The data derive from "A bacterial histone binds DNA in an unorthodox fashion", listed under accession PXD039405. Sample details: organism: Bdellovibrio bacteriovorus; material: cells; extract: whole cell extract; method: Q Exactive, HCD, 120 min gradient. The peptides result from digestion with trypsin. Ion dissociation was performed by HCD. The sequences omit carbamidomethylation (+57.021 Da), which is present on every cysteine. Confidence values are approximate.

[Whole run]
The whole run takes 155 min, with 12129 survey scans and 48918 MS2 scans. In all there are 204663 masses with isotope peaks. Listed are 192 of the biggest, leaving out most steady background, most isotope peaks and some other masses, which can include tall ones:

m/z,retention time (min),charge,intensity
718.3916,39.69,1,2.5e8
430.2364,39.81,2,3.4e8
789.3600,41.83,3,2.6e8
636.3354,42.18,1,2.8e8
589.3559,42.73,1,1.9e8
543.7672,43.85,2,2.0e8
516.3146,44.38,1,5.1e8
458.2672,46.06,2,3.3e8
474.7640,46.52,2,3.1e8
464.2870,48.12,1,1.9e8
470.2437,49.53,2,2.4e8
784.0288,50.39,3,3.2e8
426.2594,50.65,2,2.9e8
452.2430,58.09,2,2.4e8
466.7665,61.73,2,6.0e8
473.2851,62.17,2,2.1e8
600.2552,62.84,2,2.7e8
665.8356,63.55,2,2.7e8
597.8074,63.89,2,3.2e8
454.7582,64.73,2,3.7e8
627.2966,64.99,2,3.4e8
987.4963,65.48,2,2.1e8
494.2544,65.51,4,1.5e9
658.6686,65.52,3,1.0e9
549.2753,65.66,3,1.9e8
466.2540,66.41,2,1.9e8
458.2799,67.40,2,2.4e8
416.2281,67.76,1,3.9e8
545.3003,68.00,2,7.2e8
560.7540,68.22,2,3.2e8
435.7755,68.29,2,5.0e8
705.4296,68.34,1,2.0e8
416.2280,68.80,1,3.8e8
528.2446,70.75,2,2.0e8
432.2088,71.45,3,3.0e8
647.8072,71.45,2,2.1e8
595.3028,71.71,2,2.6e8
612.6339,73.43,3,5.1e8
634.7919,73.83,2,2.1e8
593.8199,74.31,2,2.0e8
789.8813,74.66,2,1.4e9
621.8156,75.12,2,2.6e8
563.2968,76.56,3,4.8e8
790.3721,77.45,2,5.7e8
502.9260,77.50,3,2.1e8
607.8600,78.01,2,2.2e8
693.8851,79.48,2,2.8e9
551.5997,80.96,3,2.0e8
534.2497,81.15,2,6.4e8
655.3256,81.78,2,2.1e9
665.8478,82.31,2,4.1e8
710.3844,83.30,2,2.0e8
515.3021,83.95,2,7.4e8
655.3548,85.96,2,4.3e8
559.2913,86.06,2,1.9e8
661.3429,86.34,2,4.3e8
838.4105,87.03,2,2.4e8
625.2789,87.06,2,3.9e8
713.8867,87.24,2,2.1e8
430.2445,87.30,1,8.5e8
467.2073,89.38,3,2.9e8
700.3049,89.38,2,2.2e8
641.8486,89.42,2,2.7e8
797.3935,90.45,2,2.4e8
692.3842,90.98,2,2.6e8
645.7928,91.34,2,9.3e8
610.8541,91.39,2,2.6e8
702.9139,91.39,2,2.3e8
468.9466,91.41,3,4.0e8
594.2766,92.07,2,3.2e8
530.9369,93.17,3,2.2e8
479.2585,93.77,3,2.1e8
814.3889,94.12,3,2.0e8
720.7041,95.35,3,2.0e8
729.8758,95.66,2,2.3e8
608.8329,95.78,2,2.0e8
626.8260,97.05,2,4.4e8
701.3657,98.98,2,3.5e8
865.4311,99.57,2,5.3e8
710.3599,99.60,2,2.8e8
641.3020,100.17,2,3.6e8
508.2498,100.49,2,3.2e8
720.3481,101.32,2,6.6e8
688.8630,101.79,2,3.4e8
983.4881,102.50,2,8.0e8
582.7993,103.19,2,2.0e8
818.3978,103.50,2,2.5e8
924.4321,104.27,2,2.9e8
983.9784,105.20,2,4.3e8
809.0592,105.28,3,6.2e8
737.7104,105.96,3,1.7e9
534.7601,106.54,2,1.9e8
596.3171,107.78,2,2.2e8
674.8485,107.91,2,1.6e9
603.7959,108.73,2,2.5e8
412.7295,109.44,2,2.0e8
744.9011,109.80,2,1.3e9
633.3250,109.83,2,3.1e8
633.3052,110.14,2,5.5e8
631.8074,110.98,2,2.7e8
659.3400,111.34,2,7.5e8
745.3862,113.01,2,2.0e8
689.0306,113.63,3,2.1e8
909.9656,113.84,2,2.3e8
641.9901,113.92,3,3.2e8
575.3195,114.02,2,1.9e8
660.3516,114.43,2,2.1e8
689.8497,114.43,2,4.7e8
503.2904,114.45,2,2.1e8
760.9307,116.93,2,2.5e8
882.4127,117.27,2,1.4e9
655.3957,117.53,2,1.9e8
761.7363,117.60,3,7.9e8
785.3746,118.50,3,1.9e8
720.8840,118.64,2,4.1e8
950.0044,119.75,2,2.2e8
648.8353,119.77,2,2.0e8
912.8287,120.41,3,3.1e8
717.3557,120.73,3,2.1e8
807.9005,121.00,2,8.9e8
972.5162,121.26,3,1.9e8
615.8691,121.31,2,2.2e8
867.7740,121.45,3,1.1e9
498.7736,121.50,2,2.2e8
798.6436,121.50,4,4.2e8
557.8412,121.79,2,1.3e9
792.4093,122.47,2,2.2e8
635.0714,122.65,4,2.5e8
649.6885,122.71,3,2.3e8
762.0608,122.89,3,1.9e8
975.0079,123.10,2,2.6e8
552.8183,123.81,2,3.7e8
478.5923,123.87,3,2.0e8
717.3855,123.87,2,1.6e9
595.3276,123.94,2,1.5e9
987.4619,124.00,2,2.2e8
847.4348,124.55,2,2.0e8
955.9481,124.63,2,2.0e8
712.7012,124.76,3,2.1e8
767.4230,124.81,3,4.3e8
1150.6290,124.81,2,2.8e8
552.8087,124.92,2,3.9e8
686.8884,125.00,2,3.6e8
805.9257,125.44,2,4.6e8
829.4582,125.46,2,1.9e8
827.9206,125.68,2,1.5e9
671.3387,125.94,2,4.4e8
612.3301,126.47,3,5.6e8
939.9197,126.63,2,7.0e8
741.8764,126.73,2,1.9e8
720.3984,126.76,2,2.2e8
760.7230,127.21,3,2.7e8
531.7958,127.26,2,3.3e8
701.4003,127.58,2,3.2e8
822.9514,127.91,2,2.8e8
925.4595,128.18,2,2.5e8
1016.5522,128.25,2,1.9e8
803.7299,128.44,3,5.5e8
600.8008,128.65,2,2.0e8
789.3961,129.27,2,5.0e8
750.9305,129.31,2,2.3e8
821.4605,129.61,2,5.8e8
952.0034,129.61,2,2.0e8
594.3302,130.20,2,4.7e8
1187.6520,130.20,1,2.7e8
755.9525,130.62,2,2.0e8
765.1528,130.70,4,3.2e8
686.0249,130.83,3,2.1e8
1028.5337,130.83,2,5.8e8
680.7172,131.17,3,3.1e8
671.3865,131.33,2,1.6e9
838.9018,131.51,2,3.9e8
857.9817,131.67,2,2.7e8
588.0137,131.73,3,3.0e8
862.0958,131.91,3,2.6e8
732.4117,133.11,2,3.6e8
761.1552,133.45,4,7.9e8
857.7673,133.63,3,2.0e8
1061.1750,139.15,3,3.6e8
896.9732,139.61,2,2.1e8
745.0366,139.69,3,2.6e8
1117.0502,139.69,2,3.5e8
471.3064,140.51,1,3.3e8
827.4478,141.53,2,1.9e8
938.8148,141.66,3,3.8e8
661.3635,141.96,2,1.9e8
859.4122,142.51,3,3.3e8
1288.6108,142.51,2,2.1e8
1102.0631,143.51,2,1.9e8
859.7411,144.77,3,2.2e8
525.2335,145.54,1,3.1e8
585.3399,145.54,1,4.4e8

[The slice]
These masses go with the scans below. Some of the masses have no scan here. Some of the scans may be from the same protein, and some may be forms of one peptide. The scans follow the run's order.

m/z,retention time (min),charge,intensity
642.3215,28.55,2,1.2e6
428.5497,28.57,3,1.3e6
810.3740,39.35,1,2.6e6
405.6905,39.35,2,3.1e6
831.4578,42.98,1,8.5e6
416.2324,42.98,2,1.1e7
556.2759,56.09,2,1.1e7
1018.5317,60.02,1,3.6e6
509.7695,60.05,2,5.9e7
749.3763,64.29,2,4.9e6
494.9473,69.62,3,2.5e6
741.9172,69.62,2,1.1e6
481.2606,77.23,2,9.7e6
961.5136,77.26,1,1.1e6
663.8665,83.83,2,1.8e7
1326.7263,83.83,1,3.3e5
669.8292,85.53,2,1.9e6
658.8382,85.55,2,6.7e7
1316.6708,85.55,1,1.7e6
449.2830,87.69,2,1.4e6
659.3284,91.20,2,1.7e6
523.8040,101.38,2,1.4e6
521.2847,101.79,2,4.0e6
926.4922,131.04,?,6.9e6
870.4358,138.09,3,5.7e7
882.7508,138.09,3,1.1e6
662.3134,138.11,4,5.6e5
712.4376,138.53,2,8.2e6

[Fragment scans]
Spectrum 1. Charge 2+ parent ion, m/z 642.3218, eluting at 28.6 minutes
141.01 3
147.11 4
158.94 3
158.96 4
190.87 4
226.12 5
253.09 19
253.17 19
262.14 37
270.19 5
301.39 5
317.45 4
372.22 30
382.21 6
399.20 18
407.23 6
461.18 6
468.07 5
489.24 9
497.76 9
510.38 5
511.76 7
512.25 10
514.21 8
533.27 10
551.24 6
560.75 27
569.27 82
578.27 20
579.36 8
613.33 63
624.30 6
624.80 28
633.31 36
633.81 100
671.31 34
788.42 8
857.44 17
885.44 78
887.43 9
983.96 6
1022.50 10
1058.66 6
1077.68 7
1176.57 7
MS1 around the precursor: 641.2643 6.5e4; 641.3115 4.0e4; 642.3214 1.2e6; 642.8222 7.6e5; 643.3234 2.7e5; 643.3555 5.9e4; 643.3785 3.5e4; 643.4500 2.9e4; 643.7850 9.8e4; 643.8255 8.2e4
Marked peaks:
* 147.11 = y1 +K
* 262.14 = y2 +D
* 399.20 = y3 +H
* 671.31 = y6 +TGN
* 270.19 = b2 +IR
* 613.33 = b5 +EVD
* 885.44 = b8 +TGN
* 1022.50 = b9 +H
* 511.76 = b9++
* 569.27 = b10++ +D
* 253.17 = b2-NH3
* 382.21 = b3-NH3
* 560.75 = b10-NH3++
* 857.44 = a8
* 633.31 = p-H2O++
* 633.81 = p-NH3++
* 253.09 = int(HD)
First choice: IREVDTGNHDK (0.99)

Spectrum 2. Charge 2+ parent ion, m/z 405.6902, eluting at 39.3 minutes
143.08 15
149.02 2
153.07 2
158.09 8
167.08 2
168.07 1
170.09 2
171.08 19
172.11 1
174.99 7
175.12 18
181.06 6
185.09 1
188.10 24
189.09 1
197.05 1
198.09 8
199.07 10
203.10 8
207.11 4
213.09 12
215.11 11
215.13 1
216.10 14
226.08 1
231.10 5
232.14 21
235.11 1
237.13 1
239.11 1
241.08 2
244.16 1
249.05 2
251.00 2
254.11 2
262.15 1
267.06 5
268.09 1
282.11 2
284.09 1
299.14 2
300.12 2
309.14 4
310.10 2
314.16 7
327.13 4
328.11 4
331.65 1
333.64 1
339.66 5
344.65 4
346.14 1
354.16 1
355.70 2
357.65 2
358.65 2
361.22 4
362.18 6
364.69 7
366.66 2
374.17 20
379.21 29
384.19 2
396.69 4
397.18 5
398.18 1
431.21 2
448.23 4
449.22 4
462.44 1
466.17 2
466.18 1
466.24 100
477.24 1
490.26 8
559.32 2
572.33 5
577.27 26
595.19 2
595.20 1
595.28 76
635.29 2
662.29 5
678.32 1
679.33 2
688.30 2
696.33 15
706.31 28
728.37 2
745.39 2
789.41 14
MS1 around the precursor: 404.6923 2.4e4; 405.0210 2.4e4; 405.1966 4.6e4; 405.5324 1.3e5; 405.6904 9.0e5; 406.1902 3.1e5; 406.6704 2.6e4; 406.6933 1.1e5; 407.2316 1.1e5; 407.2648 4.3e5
Marked peaks:
* 175.12 = y1 +R
* 232.14 = y2 +G
* 379.21 = y3 +F
* 466.24 = y4 +S
* 595.28 = y5 +E
* 696.33 = y6 +T
* 216.10 = b2 +NT
* 158.09 = y1-NH3
* 215.11 = y2-NH3
* 362.18 = y3-NH3
* 448.23 = y4-H2O
* 577.27 = y5-H2O
* 678.32 = y6-H2O
* 339.66 = y6-H2O++
* 198.09 = b2-H2O
* 199.07 = b2-NH3
* 327.13 = b3-H2O
* 328.11 = b3-NH3
* 188.10 = a2
* 396.69 = p-H2O++
* 203.10 = int(TE-CO)
* 207.11 = int(SF-CO)
* 213.09 = int(TE-H2O)
* 231.10 = int(TE)
* 235.11 = int(SF)
First choice: NTESFGR (0.99)

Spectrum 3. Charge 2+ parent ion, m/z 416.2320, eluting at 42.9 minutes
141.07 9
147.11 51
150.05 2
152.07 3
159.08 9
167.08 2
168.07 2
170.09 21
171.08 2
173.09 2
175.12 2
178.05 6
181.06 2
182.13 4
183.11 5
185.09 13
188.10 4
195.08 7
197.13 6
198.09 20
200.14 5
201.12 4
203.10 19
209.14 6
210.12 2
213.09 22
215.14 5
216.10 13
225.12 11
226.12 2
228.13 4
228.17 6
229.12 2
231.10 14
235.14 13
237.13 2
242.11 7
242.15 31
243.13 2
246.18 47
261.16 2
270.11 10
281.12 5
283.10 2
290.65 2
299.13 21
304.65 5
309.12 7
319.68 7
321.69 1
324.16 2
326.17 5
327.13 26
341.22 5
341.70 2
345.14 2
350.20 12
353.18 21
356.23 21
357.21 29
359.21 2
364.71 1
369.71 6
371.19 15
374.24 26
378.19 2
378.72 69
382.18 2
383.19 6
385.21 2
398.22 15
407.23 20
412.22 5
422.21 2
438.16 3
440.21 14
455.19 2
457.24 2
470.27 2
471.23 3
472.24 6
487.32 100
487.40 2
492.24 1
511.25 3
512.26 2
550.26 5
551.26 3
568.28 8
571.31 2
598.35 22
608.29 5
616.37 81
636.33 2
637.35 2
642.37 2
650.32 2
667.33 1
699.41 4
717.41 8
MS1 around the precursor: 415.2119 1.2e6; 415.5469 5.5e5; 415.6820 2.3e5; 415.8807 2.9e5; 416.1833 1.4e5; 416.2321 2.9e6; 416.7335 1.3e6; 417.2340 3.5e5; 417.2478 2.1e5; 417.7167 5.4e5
Marked peaks:
* 147.11 = y1 +K
* 246.18 = y2 +V
* 374.24 = y3 +Q
* 487.32 = y4 +I
* 616.37 = y5 +E
* 717.41 = y6 +T
* 359.21 = y6++
* 216.10 = b3 +GGT
* 345.14 = b4 +E
* 228.17 = y2-H2O
* 356.23 = y3-H2O
* 357.21 = y3-NH3
* 598.35 = y5-H2O
* 699.41 = y6-H2O
* 350.20 = y6-H2O++
* 378.72 = y7-H2O++
* 198.09 = b3-H2O
* 327.13 = b4-H2O
* 440.21 = b5-H2O
* 568.28 = b6-H2O
* 188.10 = a3
* 407.23 = p-H2O++
* 141.07 = int(GT-H2O)
* 159.08 = int(GT)
* 200.14 = int(QV-CO)
* 203.10 = int(TE-CO)
* 213.09 = int(TE-H2O)
* 215.14 = int(EI-CO)
* 225.12 = int(EI-H2O)
* 228.13 = int(QV)
* 231.10 = int(TE)
* 242.15 = int(IQ)
* 243.13 = int(EI)
* 341.22 = int(IQV)
* 353.18 = int(EIQ-H2O)
* 371.19 = int(EIQ)
* 472.24 = int(TEIQ)
First choice: GGTEIQVK (0.99)

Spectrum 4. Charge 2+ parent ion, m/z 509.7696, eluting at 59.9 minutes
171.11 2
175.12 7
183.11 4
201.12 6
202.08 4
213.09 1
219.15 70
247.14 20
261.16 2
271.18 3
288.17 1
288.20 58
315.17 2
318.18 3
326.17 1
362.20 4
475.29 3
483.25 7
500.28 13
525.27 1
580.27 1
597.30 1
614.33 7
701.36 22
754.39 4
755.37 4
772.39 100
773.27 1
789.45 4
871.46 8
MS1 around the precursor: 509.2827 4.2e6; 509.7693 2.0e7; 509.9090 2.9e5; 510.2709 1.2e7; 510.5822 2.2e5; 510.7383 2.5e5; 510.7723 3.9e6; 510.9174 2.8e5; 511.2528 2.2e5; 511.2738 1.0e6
Marked peaks:
* 175.12 = y1 +R
* 288.20 = y2 +I
* 500.28 = y4 +PD
* 614.33 = y5 +N
* 701.36 = y6 +S
* 772.39 = y7 +A
* 871.46 = y8 +V
* 247.14 = b2 +FV
* 318.18 = b3 +A
* 271.18 = y2-NH3
* 483.25 = y4-NH3
* 597.30 = y5-NH3
* 754.39 = y7-H2O
* 755.37 = y7-NH3
* 219.15 = a2
* 171.11 = int(VA)
* 202.08 = int(SN)
* 213.09 = int(PD)
* 326.17 = int(PDI)
First choice: FVASNPDIR (0.99)

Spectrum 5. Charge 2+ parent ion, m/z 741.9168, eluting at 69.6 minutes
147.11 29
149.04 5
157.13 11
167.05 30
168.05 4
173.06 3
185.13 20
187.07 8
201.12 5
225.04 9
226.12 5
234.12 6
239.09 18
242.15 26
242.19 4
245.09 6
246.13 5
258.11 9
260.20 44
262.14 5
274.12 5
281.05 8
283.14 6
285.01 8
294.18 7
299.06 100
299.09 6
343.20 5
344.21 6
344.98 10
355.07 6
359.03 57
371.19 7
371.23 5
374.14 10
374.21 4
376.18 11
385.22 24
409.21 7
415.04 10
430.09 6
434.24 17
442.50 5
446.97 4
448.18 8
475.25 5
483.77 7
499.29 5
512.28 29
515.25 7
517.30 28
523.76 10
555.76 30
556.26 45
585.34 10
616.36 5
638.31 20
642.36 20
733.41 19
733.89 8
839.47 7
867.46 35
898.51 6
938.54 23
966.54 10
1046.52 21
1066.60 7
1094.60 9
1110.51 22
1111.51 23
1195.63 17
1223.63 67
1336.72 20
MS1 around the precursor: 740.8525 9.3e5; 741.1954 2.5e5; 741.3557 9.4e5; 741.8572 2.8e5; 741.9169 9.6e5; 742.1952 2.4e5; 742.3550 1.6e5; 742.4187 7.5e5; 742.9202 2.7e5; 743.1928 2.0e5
Marked peaks:
* 147.11 = y1 +K
* 260.20 = y2 +L
* 517.30 = y5 +GAE
* 616.36 = y6 +V
* 898.51 = y9 +GPQ
* 499.29 = y10++ +V
* 385.22 = b3 +RID
* 585.34 = b5 +TV
* 642.36 = b6 +G
* 867.46 = b8 +PQ
* 434.24 = b8++
* 966.54 = b9 +V
* 483.77 = b9++
* 512.28 = b10++ +G
* 1094.60 = b11 +A
* 1223.63 = b12 +E
* 1336.72 = b13 +L
* 242.19 = y2-H2O
* 371.23 = y3-H2O
* 1195.63 = y12-H2O
* 475.25 = b9-NH3++
* 938.54 = a9
* 1066.60 = a11
* 733.41 = p-NH3++
* 258.11 = int(GAE)
First choice: RIDTVGPQVGAELK (0.99)
Apparently also in the isolation window: LAGEPM(ox)EVYVNDK (2+, m/z 740.85): b2 185.13, b3 242.15, y2 262.14, b4 371.19, y3 376.18, y5 638.31, y9 1110.51

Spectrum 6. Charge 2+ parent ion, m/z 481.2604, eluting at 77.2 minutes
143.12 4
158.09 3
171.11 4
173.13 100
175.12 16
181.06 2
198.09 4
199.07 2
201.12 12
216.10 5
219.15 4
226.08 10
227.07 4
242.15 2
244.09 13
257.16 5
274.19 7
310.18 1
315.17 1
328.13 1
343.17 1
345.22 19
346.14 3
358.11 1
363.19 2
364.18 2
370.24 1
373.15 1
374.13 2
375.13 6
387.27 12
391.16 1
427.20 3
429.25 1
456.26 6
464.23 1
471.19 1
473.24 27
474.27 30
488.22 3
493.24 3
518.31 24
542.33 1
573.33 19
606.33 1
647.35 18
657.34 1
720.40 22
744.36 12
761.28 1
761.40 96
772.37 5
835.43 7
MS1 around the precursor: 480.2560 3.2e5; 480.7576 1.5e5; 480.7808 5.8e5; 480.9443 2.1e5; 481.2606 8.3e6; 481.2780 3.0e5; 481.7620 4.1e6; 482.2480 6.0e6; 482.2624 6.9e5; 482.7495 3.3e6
Marked peaks:
* 175.12 = y1 +R
* 274.19 = y2 +V
* 387.27 = y3 +L
* 518.31 = y4 +M
* 647.35 = y5 +E
* 761.40 = y6 +N
* 201.12 = b2 +SI
* 315.17 = b3 +N
* 158.09 = y1-NH3
* 257.16 = y2-NH3
* 370.24 = y3-NH3
* 744.36 = y6-NH3
* 173.13 = a2
* 375.13 = int(NEM)
* 473.24 = int(EMLV)
* 488.22 = int(INEM)
First choice: SINEMLVR (0.99)
Apparently also in the isolation window: QDFVEGIR (2+, m/z 482.25): b2 244.09, y3 345.22, b3 391.16, y4 474.27, y5 573.33, y6 720.40, y7 835.43

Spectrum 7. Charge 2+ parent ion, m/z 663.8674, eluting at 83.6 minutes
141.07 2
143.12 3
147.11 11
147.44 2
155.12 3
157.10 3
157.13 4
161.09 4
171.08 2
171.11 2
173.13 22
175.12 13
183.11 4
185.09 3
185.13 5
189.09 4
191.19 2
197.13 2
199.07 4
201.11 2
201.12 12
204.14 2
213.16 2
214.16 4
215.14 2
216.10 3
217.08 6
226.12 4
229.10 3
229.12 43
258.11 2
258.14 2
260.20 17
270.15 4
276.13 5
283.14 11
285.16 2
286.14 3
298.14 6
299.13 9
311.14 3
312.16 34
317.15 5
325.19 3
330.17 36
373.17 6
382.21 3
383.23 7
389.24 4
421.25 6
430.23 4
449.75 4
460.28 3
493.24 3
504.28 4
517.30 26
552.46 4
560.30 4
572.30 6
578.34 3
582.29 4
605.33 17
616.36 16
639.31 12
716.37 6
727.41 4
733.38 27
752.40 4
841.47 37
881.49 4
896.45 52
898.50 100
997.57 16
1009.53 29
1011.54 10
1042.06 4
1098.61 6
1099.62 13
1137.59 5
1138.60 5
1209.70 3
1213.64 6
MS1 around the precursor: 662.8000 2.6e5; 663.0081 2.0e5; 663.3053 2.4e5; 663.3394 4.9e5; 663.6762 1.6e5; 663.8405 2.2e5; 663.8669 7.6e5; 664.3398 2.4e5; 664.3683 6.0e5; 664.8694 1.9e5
Relative to scan 5, this peptide measures about 156.10 Da lighter. Shared peaks include scan 5's y1, y2, y5, y6 and y9. Moved by the same mass, divided by the ion's charge: scan 5's b3 to 229.12 (b2 here), y10++ to 421.25 (y8++ here).
Marked peaks:
* 147.11 = y1 +K
* 260.20 = y2 +L
* 389.24 = y3 +E
* 460.28 = y4 +A
* 517.30 = y5 +G
* 616.36 = y6 +V
* 841.47 = y8 +PQ
* 421.25 = y8++
* 898.50 = y9 +G
* 449.75 = y9++
* 997.57 = y10 +V
* 1098.61 = y11 +T
* 1213.64 = y12 +D
* 229.12 = b2 +ID
* 330.17 = b3 +T
* 727.41 = y7-NH3
* 312.16 = b3-H2O
* 201.12 = a2
* 157.10 = int(VG)
* 189.09 = int(DT-CO)
* 199.07 = int(DT-H2O)
* 217.08 = int(DT)
* 226.12 = int(PQ)
* 258.14 = int(TVG)
* 283.14 = int(GPQ)
* 285.16 = int(QVG)
* 325.19 = int(PQV)
* 373.17 = int(DTVG)
* 382.21 = int(VGPQ)
* 582.29 = int(PQVGAE)
First choice: IDTVGPQVGAELK (0.99)

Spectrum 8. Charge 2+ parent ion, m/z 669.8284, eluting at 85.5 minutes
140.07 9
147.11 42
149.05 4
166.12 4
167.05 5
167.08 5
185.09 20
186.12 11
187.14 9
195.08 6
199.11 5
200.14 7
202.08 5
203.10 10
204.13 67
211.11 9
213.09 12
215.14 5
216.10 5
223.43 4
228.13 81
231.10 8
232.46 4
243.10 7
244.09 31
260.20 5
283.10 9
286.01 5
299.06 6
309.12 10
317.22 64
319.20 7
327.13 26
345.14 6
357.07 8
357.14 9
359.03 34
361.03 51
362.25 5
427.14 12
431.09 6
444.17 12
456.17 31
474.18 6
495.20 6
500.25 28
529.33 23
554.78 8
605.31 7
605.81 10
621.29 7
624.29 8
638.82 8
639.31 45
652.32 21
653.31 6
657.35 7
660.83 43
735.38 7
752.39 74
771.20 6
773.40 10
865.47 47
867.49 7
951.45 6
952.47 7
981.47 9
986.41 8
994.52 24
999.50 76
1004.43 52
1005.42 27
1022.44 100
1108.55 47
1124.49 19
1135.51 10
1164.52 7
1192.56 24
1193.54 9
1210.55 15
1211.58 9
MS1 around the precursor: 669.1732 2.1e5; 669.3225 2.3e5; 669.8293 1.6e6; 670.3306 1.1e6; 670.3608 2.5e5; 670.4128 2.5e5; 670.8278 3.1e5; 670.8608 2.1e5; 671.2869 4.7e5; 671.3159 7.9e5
Marked peaks:
* 147.11 = y1 +K
* 204.13 = y2 +G
* 317.22 = y3 +L
* 639.31 = y6 +NAD(na)
* 752.39 = y7 +L
* 865.47 = y8 +I
* 994.52 = y9 +E
* 1108.55 = y10 +N
* 554.78 = y10++
* 605.31 = y11++ +T
* 231.10 = b2 +ET
* 345.14 = b3 +N
* 474.18 = b4 +E
* 1022.44 = b9
* 1135.51 = b10 +L
* 186.12 = y2-H2O
* 621.29 = y6-H2O
* 213.09 = b2-H2O
* 327.13 = b3-H2O
* 456.17 = b4-H2O
* 1004.43 = b9-H2O
* 203.10 = a2
* 660.83 = p-H2O++
* 200.14 = int(LN-CO)
* 216.10 = int(TN)
* 228.13 = int(LN)
* 244.09 = int(NE)
First choice: ETNEILNADLGK with a sodium ion in place of a proton (+21.982 Da); the site is not settled (0.90)

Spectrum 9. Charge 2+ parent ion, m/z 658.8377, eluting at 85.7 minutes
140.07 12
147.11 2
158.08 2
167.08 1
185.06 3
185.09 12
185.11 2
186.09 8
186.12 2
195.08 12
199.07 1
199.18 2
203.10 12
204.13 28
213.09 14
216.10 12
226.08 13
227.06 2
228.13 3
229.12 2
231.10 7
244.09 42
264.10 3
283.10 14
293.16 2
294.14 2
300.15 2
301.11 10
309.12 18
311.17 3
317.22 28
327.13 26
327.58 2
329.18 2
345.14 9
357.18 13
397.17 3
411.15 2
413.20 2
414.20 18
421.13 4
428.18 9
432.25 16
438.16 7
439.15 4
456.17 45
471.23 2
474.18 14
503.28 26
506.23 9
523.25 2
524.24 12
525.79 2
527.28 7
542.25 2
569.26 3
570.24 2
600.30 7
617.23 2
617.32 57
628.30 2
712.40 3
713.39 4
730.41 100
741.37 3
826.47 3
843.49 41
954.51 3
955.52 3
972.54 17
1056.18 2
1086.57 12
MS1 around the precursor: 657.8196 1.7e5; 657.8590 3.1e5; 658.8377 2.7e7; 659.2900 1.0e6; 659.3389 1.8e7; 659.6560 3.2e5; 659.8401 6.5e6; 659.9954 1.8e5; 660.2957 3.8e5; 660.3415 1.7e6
Against scan 8, this peptide measures about 21.98 Da lighter. The peaks in common include that scan's b2, b3, b4, y1, y2 and y3. Shifted by that mass: scan 8's y6 to 617.32, y7 to 730.41, y8 to 843.49, y9 to 972.54, y10 to 1086.57.
Marked peaks:
* 147.11 = y1 +K
* 204.13 = y2 +G
* 317.22 = y3 +L
* 432.25 = y4 +D
* 503.28 = y5 +A
* 617.32 = y6 +N
* 730.41 = y7 +L
* 843.49 = y8 +I
* 972.54 = y9 +E
* 1086.57 = y10 +N
* 231.10 = b2 +ET
* 345.14 = b3 +N
* 474.18 = b4 +E
* 186.12 = y2-H2O
* 600.30 = y6-NH3
* 712.40 = y7-H2O
* 713.39 = y7-NH3
* 826.47 = y8-NH3
* 955.52 = y9-NH3
* 213.09 = b2-H2O
* 327.13 = b3-H2O
* 456.17 = b4-H2O
* 569.26 = b5-H2O
* 570.24 = b5-NH3
* 203.10 = a2
* 186.09 = int(NA)
* 216.10 = int(TN)
* 226.08 = int(NE-H2O)
* 228.13 = int(LN)
* 229.12 = int(DL)
* 244.09 = int(NE)
* 300.15 = int(ADL)
* 301.11 = int(NAD)
* 357.18 = int(NEI)
* 414.20 = int(LNAD)
First choice: ETNEILNADLGK (0.99)

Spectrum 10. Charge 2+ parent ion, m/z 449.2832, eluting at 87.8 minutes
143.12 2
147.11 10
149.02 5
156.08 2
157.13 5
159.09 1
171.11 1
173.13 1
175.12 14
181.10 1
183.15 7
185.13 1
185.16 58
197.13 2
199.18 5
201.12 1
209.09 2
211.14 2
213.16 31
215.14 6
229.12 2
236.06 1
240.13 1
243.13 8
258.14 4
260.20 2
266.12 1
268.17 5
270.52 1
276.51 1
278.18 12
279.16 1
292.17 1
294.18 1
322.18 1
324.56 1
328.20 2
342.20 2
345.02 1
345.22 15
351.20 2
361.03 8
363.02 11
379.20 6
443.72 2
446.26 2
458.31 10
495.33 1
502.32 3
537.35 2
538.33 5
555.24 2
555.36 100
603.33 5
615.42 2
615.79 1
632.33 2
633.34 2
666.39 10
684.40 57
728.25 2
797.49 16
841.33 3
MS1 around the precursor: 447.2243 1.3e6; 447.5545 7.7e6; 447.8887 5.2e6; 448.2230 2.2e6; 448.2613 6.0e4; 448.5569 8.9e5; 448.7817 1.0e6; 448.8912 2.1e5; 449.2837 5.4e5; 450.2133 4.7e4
Marked peaks: none made
First choice: none found

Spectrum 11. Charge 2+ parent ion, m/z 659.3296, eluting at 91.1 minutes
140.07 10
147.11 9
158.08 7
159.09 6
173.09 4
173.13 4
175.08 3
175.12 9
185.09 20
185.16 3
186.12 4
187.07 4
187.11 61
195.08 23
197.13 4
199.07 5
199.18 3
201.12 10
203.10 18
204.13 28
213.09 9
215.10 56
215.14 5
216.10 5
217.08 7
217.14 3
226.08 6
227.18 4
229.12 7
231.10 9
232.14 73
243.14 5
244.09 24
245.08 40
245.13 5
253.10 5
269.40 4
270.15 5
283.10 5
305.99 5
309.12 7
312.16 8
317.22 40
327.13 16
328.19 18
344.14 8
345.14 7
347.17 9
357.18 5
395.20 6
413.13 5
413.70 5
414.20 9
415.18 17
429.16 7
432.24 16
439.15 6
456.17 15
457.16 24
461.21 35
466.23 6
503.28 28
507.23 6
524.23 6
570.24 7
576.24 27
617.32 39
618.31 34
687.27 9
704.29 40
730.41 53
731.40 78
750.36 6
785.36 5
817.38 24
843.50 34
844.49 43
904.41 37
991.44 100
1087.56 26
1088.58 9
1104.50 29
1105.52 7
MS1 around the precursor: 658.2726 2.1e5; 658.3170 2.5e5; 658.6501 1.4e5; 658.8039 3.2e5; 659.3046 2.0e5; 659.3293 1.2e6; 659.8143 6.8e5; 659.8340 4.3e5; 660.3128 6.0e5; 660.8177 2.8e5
Marked peaks:
* 147.11 = y1 +K
* 204.13 = y2 +G
* 317.22 = y3 +L
* 432.24 = y4 +D
* 503.28 = y5 +A
* 618.31 = y6 +N(deam)
* 731.40 = y7 +L
* 844.49 = y8 +I
* 1087.56 = y10 +NE
* 231.10 = b2 +ET
* 345.14 = b3 +N
* 186.12 = y2-H2O
* 187.11 = y2-NH3
* 213.09 = b2-H2O
* 327.13 = b3-H2O
* 456.17 = b4-H2O
* 457.16 = b4-NH3
* 570.24 = b5-NH3
* 203.10 = a2
* 357.18 = int(NEI)
* 415.18 = int(LN(deam)AD)
First choice: ETNEILN(deam)ADLGK (0.50)

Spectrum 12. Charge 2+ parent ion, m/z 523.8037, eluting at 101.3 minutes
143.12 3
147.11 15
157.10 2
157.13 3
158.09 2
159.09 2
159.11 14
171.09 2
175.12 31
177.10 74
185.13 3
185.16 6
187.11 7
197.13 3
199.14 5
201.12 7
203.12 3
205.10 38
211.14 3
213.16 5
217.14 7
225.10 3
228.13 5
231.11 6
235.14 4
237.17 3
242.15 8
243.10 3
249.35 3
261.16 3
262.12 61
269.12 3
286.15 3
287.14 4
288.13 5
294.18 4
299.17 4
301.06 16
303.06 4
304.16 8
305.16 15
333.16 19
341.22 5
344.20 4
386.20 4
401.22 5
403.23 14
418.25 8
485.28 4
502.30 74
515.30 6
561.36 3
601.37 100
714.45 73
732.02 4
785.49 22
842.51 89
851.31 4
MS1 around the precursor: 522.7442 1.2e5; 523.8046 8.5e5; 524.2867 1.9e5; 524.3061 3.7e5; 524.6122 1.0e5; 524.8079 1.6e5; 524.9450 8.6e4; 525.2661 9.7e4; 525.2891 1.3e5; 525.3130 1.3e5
Marked peaks:
* 175.12 = y1 +R
* 304.16 = y2 +E
* 403.23 = y3 +V
* 502.30 = y4 +V
* 601.37 = y5 +V
* 714.45 = y6 +L
* 785.49 = y7 +A
* 842.51 = y8 +G
* 205.10 = b2 +GF
* 262.12 = b3 +G
* 333.16 = b4 +A
* 158.09 = y1-NH3
* 286.15 = y2-H2O
* 287.14 = y2-NH3
* 386.20 = y3-NH3
* 485.28 = y4-NH3
* 177.10 = a2
* 305.16 = a4
* 157.13 = int(AL-CO)
* 185.13 = int(AL)
* 185.16 = int(LV-CO)
* 199.14 = int(VV)
* 213.16 = int(LV)
* 242.15 = int(GAL)
* 341.22 = int(GALV)
First choice: GFGALVVVER (0.99)

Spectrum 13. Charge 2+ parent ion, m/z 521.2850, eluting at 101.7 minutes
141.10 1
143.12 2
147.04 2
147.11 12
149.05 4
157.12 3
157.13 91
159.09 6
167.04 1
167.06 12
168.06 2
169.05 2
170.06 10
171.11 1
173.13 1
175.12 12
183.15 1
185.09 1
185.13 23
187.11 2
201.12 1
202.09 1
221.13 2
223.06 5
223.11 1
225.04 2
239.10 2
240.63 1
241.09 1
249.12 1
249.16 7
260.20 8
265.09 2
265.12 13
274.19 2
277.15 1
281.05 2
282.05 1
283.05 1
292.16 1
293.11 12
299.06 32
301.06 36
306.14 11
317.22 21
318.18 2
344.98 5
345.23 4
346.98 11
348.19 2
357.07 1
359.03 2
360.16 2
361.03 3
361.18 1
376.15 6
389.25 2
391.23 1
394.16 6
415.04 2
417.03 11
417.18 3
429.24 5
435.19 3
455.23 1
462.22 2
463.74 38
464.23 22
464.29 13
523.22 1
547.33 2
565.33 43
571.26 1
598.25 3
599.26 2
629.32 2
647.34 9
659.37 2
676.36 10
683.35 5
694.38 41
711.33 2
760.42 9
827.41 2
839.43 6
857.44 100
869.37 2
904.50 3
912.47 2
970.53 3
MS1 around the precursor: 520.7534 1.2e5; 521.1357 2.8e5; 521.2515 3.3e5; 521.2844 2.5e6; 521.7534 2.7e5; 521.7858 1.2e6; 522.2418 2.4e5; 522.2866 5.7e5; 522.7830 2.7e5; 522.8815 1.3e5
Marked peaks:
* 147.11 = y1 +K
* 260.20 = y2 +L
* 317.22 = y3 +G
* 464.29 = y4 +F
* 565.33 = y5 +T
* 694.38 = y6 +E
* 857.44 = y7 +Y
* 970.53 = y8 +L
* 185.13 = b2 +AL
* 348.19 = b3 +Y
* 547.33 = y5-H2O
* 676.36 = y6-H2O
* 839.43 = y7-H2O
* 157.13 = a2
* 143.12 = int(GL-CO)
* 171.11 = int(GL)
* 221.13 = int(TF-CO)
* 249.12 = int(TF)
* 249.16 = int(LY-CO)
* 265.12 = int(YE-CO)
* 277.15 = int(LY)
* 293.11 = int(YE)
* 306.14 = int(TFG)
* 376.15 = int(YET-H2O)
* 394.16 = int(YET)
* 435.19 = int(ETFG)
First choice: ALYETFGLK (0.99)

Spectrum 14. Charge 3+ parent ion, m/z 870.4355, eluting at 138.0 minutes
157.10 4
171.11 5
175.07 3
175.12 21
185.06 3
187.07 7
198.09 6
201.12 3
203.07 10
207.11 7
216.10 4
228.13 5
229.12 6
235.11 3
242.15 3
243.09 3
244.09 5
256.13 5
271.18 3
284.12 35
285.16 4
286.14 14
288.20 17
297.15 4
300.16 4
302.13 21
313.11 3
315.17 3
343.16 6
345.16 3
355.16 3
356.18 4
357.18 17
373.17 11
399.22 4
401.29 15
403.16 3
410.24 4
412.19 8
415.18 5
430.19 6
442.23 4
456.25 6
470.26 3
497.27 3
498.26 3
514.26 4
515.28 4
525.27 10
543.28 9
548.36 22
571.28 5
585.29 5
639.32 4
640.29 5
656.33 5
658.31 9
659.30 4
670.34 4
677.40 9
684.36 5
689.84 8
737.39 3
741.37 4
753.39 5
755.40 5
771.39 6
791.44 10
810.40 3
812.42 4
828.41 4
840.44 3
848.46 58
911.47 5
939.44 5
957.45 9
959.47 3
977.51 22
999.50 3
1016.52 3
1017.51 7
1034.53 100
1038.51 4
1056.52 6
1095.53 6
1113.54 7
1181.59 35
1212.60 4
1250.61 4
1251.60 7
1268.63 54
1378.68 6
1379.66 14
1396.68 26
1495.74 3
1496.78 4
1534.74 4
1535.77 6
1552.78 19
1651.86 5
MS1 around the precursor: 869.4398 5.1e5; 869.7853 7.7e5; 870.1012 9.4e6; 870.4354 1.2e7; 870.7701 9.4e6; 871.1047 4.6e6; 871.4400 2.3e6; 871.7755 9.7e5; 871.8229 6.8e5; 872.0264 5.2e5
Marked peaks:
* 175.12 = y1 +R
* 288.20 = y2 +I
* 401.29 = y3 +I
* 548.36 = y4 +F
* 677.40 = y5 +E
* 791.44 = y6 +N
* 848.46 = y7 +G
* 977.51 = y8 +E
* 1034.53 = y9 +G
* 1181.59 = y10 +F
* 1268.63 = y11 +S
* 1396.68 = y12 +Q
* 1495.74 = y13 +V
* 1552.78 = y14 +G
* 203.07 = b2 +DS
* 302.13 = b3 +V
* 373.17 = b4 +A
* 430.19 = b5 +G
* 543.28 = b6 +L
* 658.31 = b7 +D
* 771.39 = b8 +L
* 828.41 = b9 +G
* 957.45 = b10 +E
* 1056.52 = b11 +V
* 1113.54 = b12 +G
* 1212.60 = b13 +V
* 271.18 = y2-NH3
* 1016.52 = y9-H2O
* 1017.51 = y9-NH3
* 1250.61 = y11-H2O
* 1251.60 = y11-NH3
* 1378.68 = y12-H2O
* 1379.66 = y12-NH3
* 689.84 = y12-H2O++
* 185.06 = b2-H2O
* 284.12 = b3-H2O
* 355.16 = b4-H2O
* 412.19 = b5-H2O
* 525.27 = b6-H2O
* 640.29 = b7-H2O
* 810.40 = b9-H2O
* 939.44 = b10-H2O
* 1038.51 = b11-H2O
* 1095.53 = b12-H2O
* 175.07 = a2
* 515.28 = a6
* 157.10 = int(VG)
* 171.11 = int(VA)
* 187.07 = int(GE)
* 198.09 = int(QS-H2O)
* 201.12 = int(LD-CO)
* 207.11 = int(SF-CO)
* 216.10 = int(QS)
* 228.13 = int(VQ)
* 229.12 = int(LD)
* 235.11 = int(SF)
* 242.15 = int(AGL)
* 244.09 = int(NE)
* 285.16 = int(GVQ)
* 286.14 = int(GLD)
* 297.15 = int(VQS-H2O)
* 300.16 = int(LGE)
* 315.17 = int(VQS)
* 343.16 = int(GEVG)
* 357.18 = int(AGLD)
* 399.22 = int(GLDL)
* 415.18 = int(DLGE)
First choice: DSVAGLDLGEVGVQSFGEGNEFIIR as its M+1 isotope (0.99)

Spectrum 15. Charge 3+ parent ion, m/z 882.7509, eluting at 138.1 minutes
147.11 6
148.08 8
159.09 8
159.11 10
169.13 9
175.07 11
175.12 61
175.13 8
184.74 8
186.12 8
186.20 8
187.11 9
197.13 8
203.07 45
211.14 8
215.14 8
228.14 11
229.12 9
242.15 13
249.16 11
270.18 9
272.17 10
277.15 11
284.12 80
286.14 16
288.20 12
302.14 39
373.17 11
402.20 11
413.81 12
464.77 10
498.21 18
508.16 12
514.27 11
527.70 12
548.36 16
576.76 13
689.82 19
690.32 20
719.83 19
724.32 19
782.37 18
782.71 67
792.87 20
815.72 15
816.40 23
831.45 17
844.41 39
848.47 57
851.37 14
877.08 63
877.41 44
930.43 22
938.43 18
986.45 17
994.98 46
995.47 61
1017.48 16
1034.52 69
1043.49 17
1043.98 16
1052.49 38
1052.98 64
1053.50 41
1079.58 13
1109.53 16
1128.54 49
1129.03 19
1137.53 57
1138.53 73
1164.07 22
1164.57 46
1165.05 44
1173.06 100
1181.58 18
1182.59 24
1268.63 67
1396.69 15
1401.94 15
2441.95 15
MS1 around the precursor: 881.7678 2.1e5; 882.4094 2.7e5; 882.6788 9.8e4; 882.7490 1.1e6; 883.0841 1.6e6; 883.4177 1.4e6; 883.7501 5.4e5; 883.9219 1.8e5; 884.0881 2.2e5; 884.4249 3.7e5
Marked peaks:
* 175.12 = y1 +R
* 288.20 = y2 +I
* 548.36 = y4 +FI
* 848.47 = y7 +GNE
* 1034.52 = y9 +GE
* 1181.58 = y10 +F
* 1268.63 = y11 +S
* 1396.69 = y12 +Q
* 938.43 = y17++
* 994.98 = y18++ +L
* 1052.49 = y19++ +D
* 1137.53 = y21++ +GL
* 1173.06 = y22++ +A
* 782.37 = y22+++
* 844.41 = y24+++ +SV
* 203.07 = b2 +DS
* 302.14 = b3 +V
* 373.17 = b4 +A
* 831.45 = y7-NH3
* 1164.57 = y10-NH3
* 986.45 = y18-NH3++
* 1043.49 = y19-H2O++
* 1043.98 = y19-NH3++
* 1128.54 = y21-H2O++
* 1129.03 = y21-NH3++
* 1164.07 = y22-H2O++
* 284.12 = b3-H2O
* 175.07 = a2
* 877.08 = p-NH3+++
* 159.11 = int(SV-CO)
* 187.11 = int(SV)
* 228.14 = int(VQ)
* 229.12 = int(LD)
* 242.15 = int(AGL)
* 286.14 = int(GLD)
* 995.47 = y18++ M+1
* 1052.98 = y19++ M+1
* 1182.59 = y10 M+1
First choice: DSVAGLDLGEVGVQSFGEGNEFIIR and a calcium ion in place of two protons (+37.947 Da), position not fixed by the fragments (0.90)

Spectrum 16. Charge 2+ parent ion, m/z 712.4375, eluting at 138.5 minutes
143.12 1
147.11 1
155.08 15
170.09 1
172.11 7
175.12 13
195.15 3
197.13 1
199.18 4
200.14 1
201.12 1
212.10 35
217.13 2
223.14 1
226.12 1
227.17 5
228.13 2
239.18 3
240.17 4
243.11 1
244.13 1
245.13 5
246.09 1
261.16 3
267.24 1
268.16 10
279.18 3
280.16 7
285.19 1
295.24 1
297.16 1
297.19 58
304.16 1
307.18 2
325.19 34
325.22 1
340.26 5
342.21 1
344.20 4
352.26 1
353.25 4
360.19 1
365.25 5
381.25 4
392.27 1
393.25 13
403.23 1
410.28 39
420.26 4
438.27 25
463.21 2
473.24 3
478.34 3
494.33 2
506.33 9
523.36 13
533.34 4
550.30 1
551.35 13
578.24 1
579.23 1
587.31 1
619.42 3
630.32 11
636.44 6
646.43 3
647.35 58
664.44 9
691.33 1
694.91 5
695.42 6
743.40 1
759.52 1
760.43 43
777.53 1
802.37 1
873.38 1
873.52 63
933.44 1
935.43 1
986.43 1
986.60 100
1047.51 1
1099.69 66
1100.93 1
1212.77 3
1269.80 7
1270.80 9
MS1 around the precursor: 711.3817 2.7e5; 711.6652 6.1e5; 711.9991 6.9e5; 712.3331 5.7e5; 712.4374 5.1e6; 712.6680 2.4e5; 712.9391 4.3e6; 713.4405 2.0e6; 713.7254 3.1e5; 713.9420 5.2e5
Marked peaks:
* 175.12 = y1 +R
* 304.16 = y2 +E
* 550.30 = y4 +FV
* 647.35 = y5 +P
* 760.43 = y6 +I
* 873.52 = y7 +L
* 986.60 = y8 +L
* 1099.69 = y9 +I
* 1212.77 = y10 +L
* 1269.80 = y11 +G
* 155.08 = b2 +GP
* 212.10 = b3 +G
* 325.19 = b4 +L
* 438.27 = b5 +I
* 551.35 = b6 +L
* 664.44 = b7 +L
* 777.53 = b8 +I
* 630.32 = y5-NH3
* 743.40 = y6-NH3
* 307.18 = b4-H2O
* 420.26 = b5-H2O
* 533.34 = b6-H2O
* 646.43 = b7-H2O
* 297.19 = a4
* 410.28 = a5
* 523.36 = a6
* 636.44 = a7
* 199.18 = int(LI-CO)
* 217.13 = int(PF-CO)
* 227.17 = int(LI)
* 245.13 = int(PF)
* 268.16 = int(PGL)
* 340.26 = int(LIL)
* 344.20 = int(PFV)
* 381.25 = int(PGLI)
* 473.24 = int(PFVE)
* 494.33 = int(PGLIL)
* 1270.80 = y11 M+1
First choice: GPGLILLIPFVER (0.99)

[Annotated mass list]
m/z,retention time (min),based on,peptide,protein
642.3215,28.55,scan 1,IREVDTGNHDK,secF
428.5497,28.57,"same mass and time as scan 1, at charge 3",IREVDTGNHDK,secF
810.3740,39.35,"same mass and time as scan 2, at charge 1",NTESFGR,secF
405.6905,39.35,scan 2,NTESFGR,secF
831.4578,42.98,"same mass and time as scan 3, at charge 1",GGTEIQVK,secF
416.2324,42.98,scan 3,GGTEIQVK,secF
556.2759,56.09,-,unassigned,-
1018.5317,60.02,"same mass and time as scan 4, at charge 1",FVASNPDIR,secF
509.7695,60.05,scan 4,FVASNPDIR,secF
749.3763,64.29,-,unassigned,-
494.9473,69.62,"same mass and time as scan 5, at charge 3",RIDTVGPQVGAELK,secF
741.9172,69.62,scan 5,RIDTVGPQVGAELK,secF
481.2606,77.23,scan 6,SINEMLVR,secF
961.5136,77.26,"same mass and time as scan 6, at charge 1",SINEMLVR,secF
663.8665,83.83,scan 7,IDTVGPQVGAELK,secF
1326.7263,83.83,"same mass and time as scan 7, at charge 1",IDTVGPQVGAELK,secF
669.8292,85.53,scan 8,"ETNEILNADLGK and a sodium ion in place of a proton (+21.982 Da), position not fixed by the fragments",secF
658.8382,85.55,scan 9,ETNEILNADLGK,secF
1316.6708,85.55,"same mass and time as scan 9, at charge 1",ETNEILNADLGK,secF
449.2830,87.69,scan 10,unassigned,-
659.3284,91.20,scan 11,ETNEILN(deam)ADLGK (only a guess),"secF, if the peptide is right"
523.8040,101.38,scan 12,GFGALVVVER,dacA
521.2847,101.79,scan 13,ALYETFGLK,dacA
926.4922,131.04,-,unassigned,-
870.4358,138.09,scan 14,DSVAGLDLGEVGVQSFGEGNEFIIR as its M+1 isotope,secF
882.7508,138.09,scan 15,"DSVAGLDLGEVGVQSFGEGNEFIIR and a calcium ion in place of two protons (+37.947 Da), position not fixed by the fragments",secF
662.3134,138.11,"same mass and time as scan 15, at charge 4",DSVAGLDLGEVGVQSFGEGNEFIIR with a calcium ion in place of two protons (+37.947 Da); the site is not settled,secF
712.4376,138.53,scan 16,GPGLILLIPFVER,Band 7 protein (Q6MKS9)

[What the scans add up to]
- Scans 1, 2, 3, 4, 5, 6, 7, 8, 9, 14 and 15: 9 peptides of Protein-export membrane protein SecF (secF, Q6MKZ3). These scans cover residues 5-11, 49-56, 68-92, 103-114, 123-145, 223-233 and 242-249 of its 312 residues. Scan 11 may belong here too.
- Scans 12 and 13: 2 peptides of Diadenylate cyclase (dacA, A0A150WE78). These scans cover residues 130-139 and 251-259 of its 270 residues.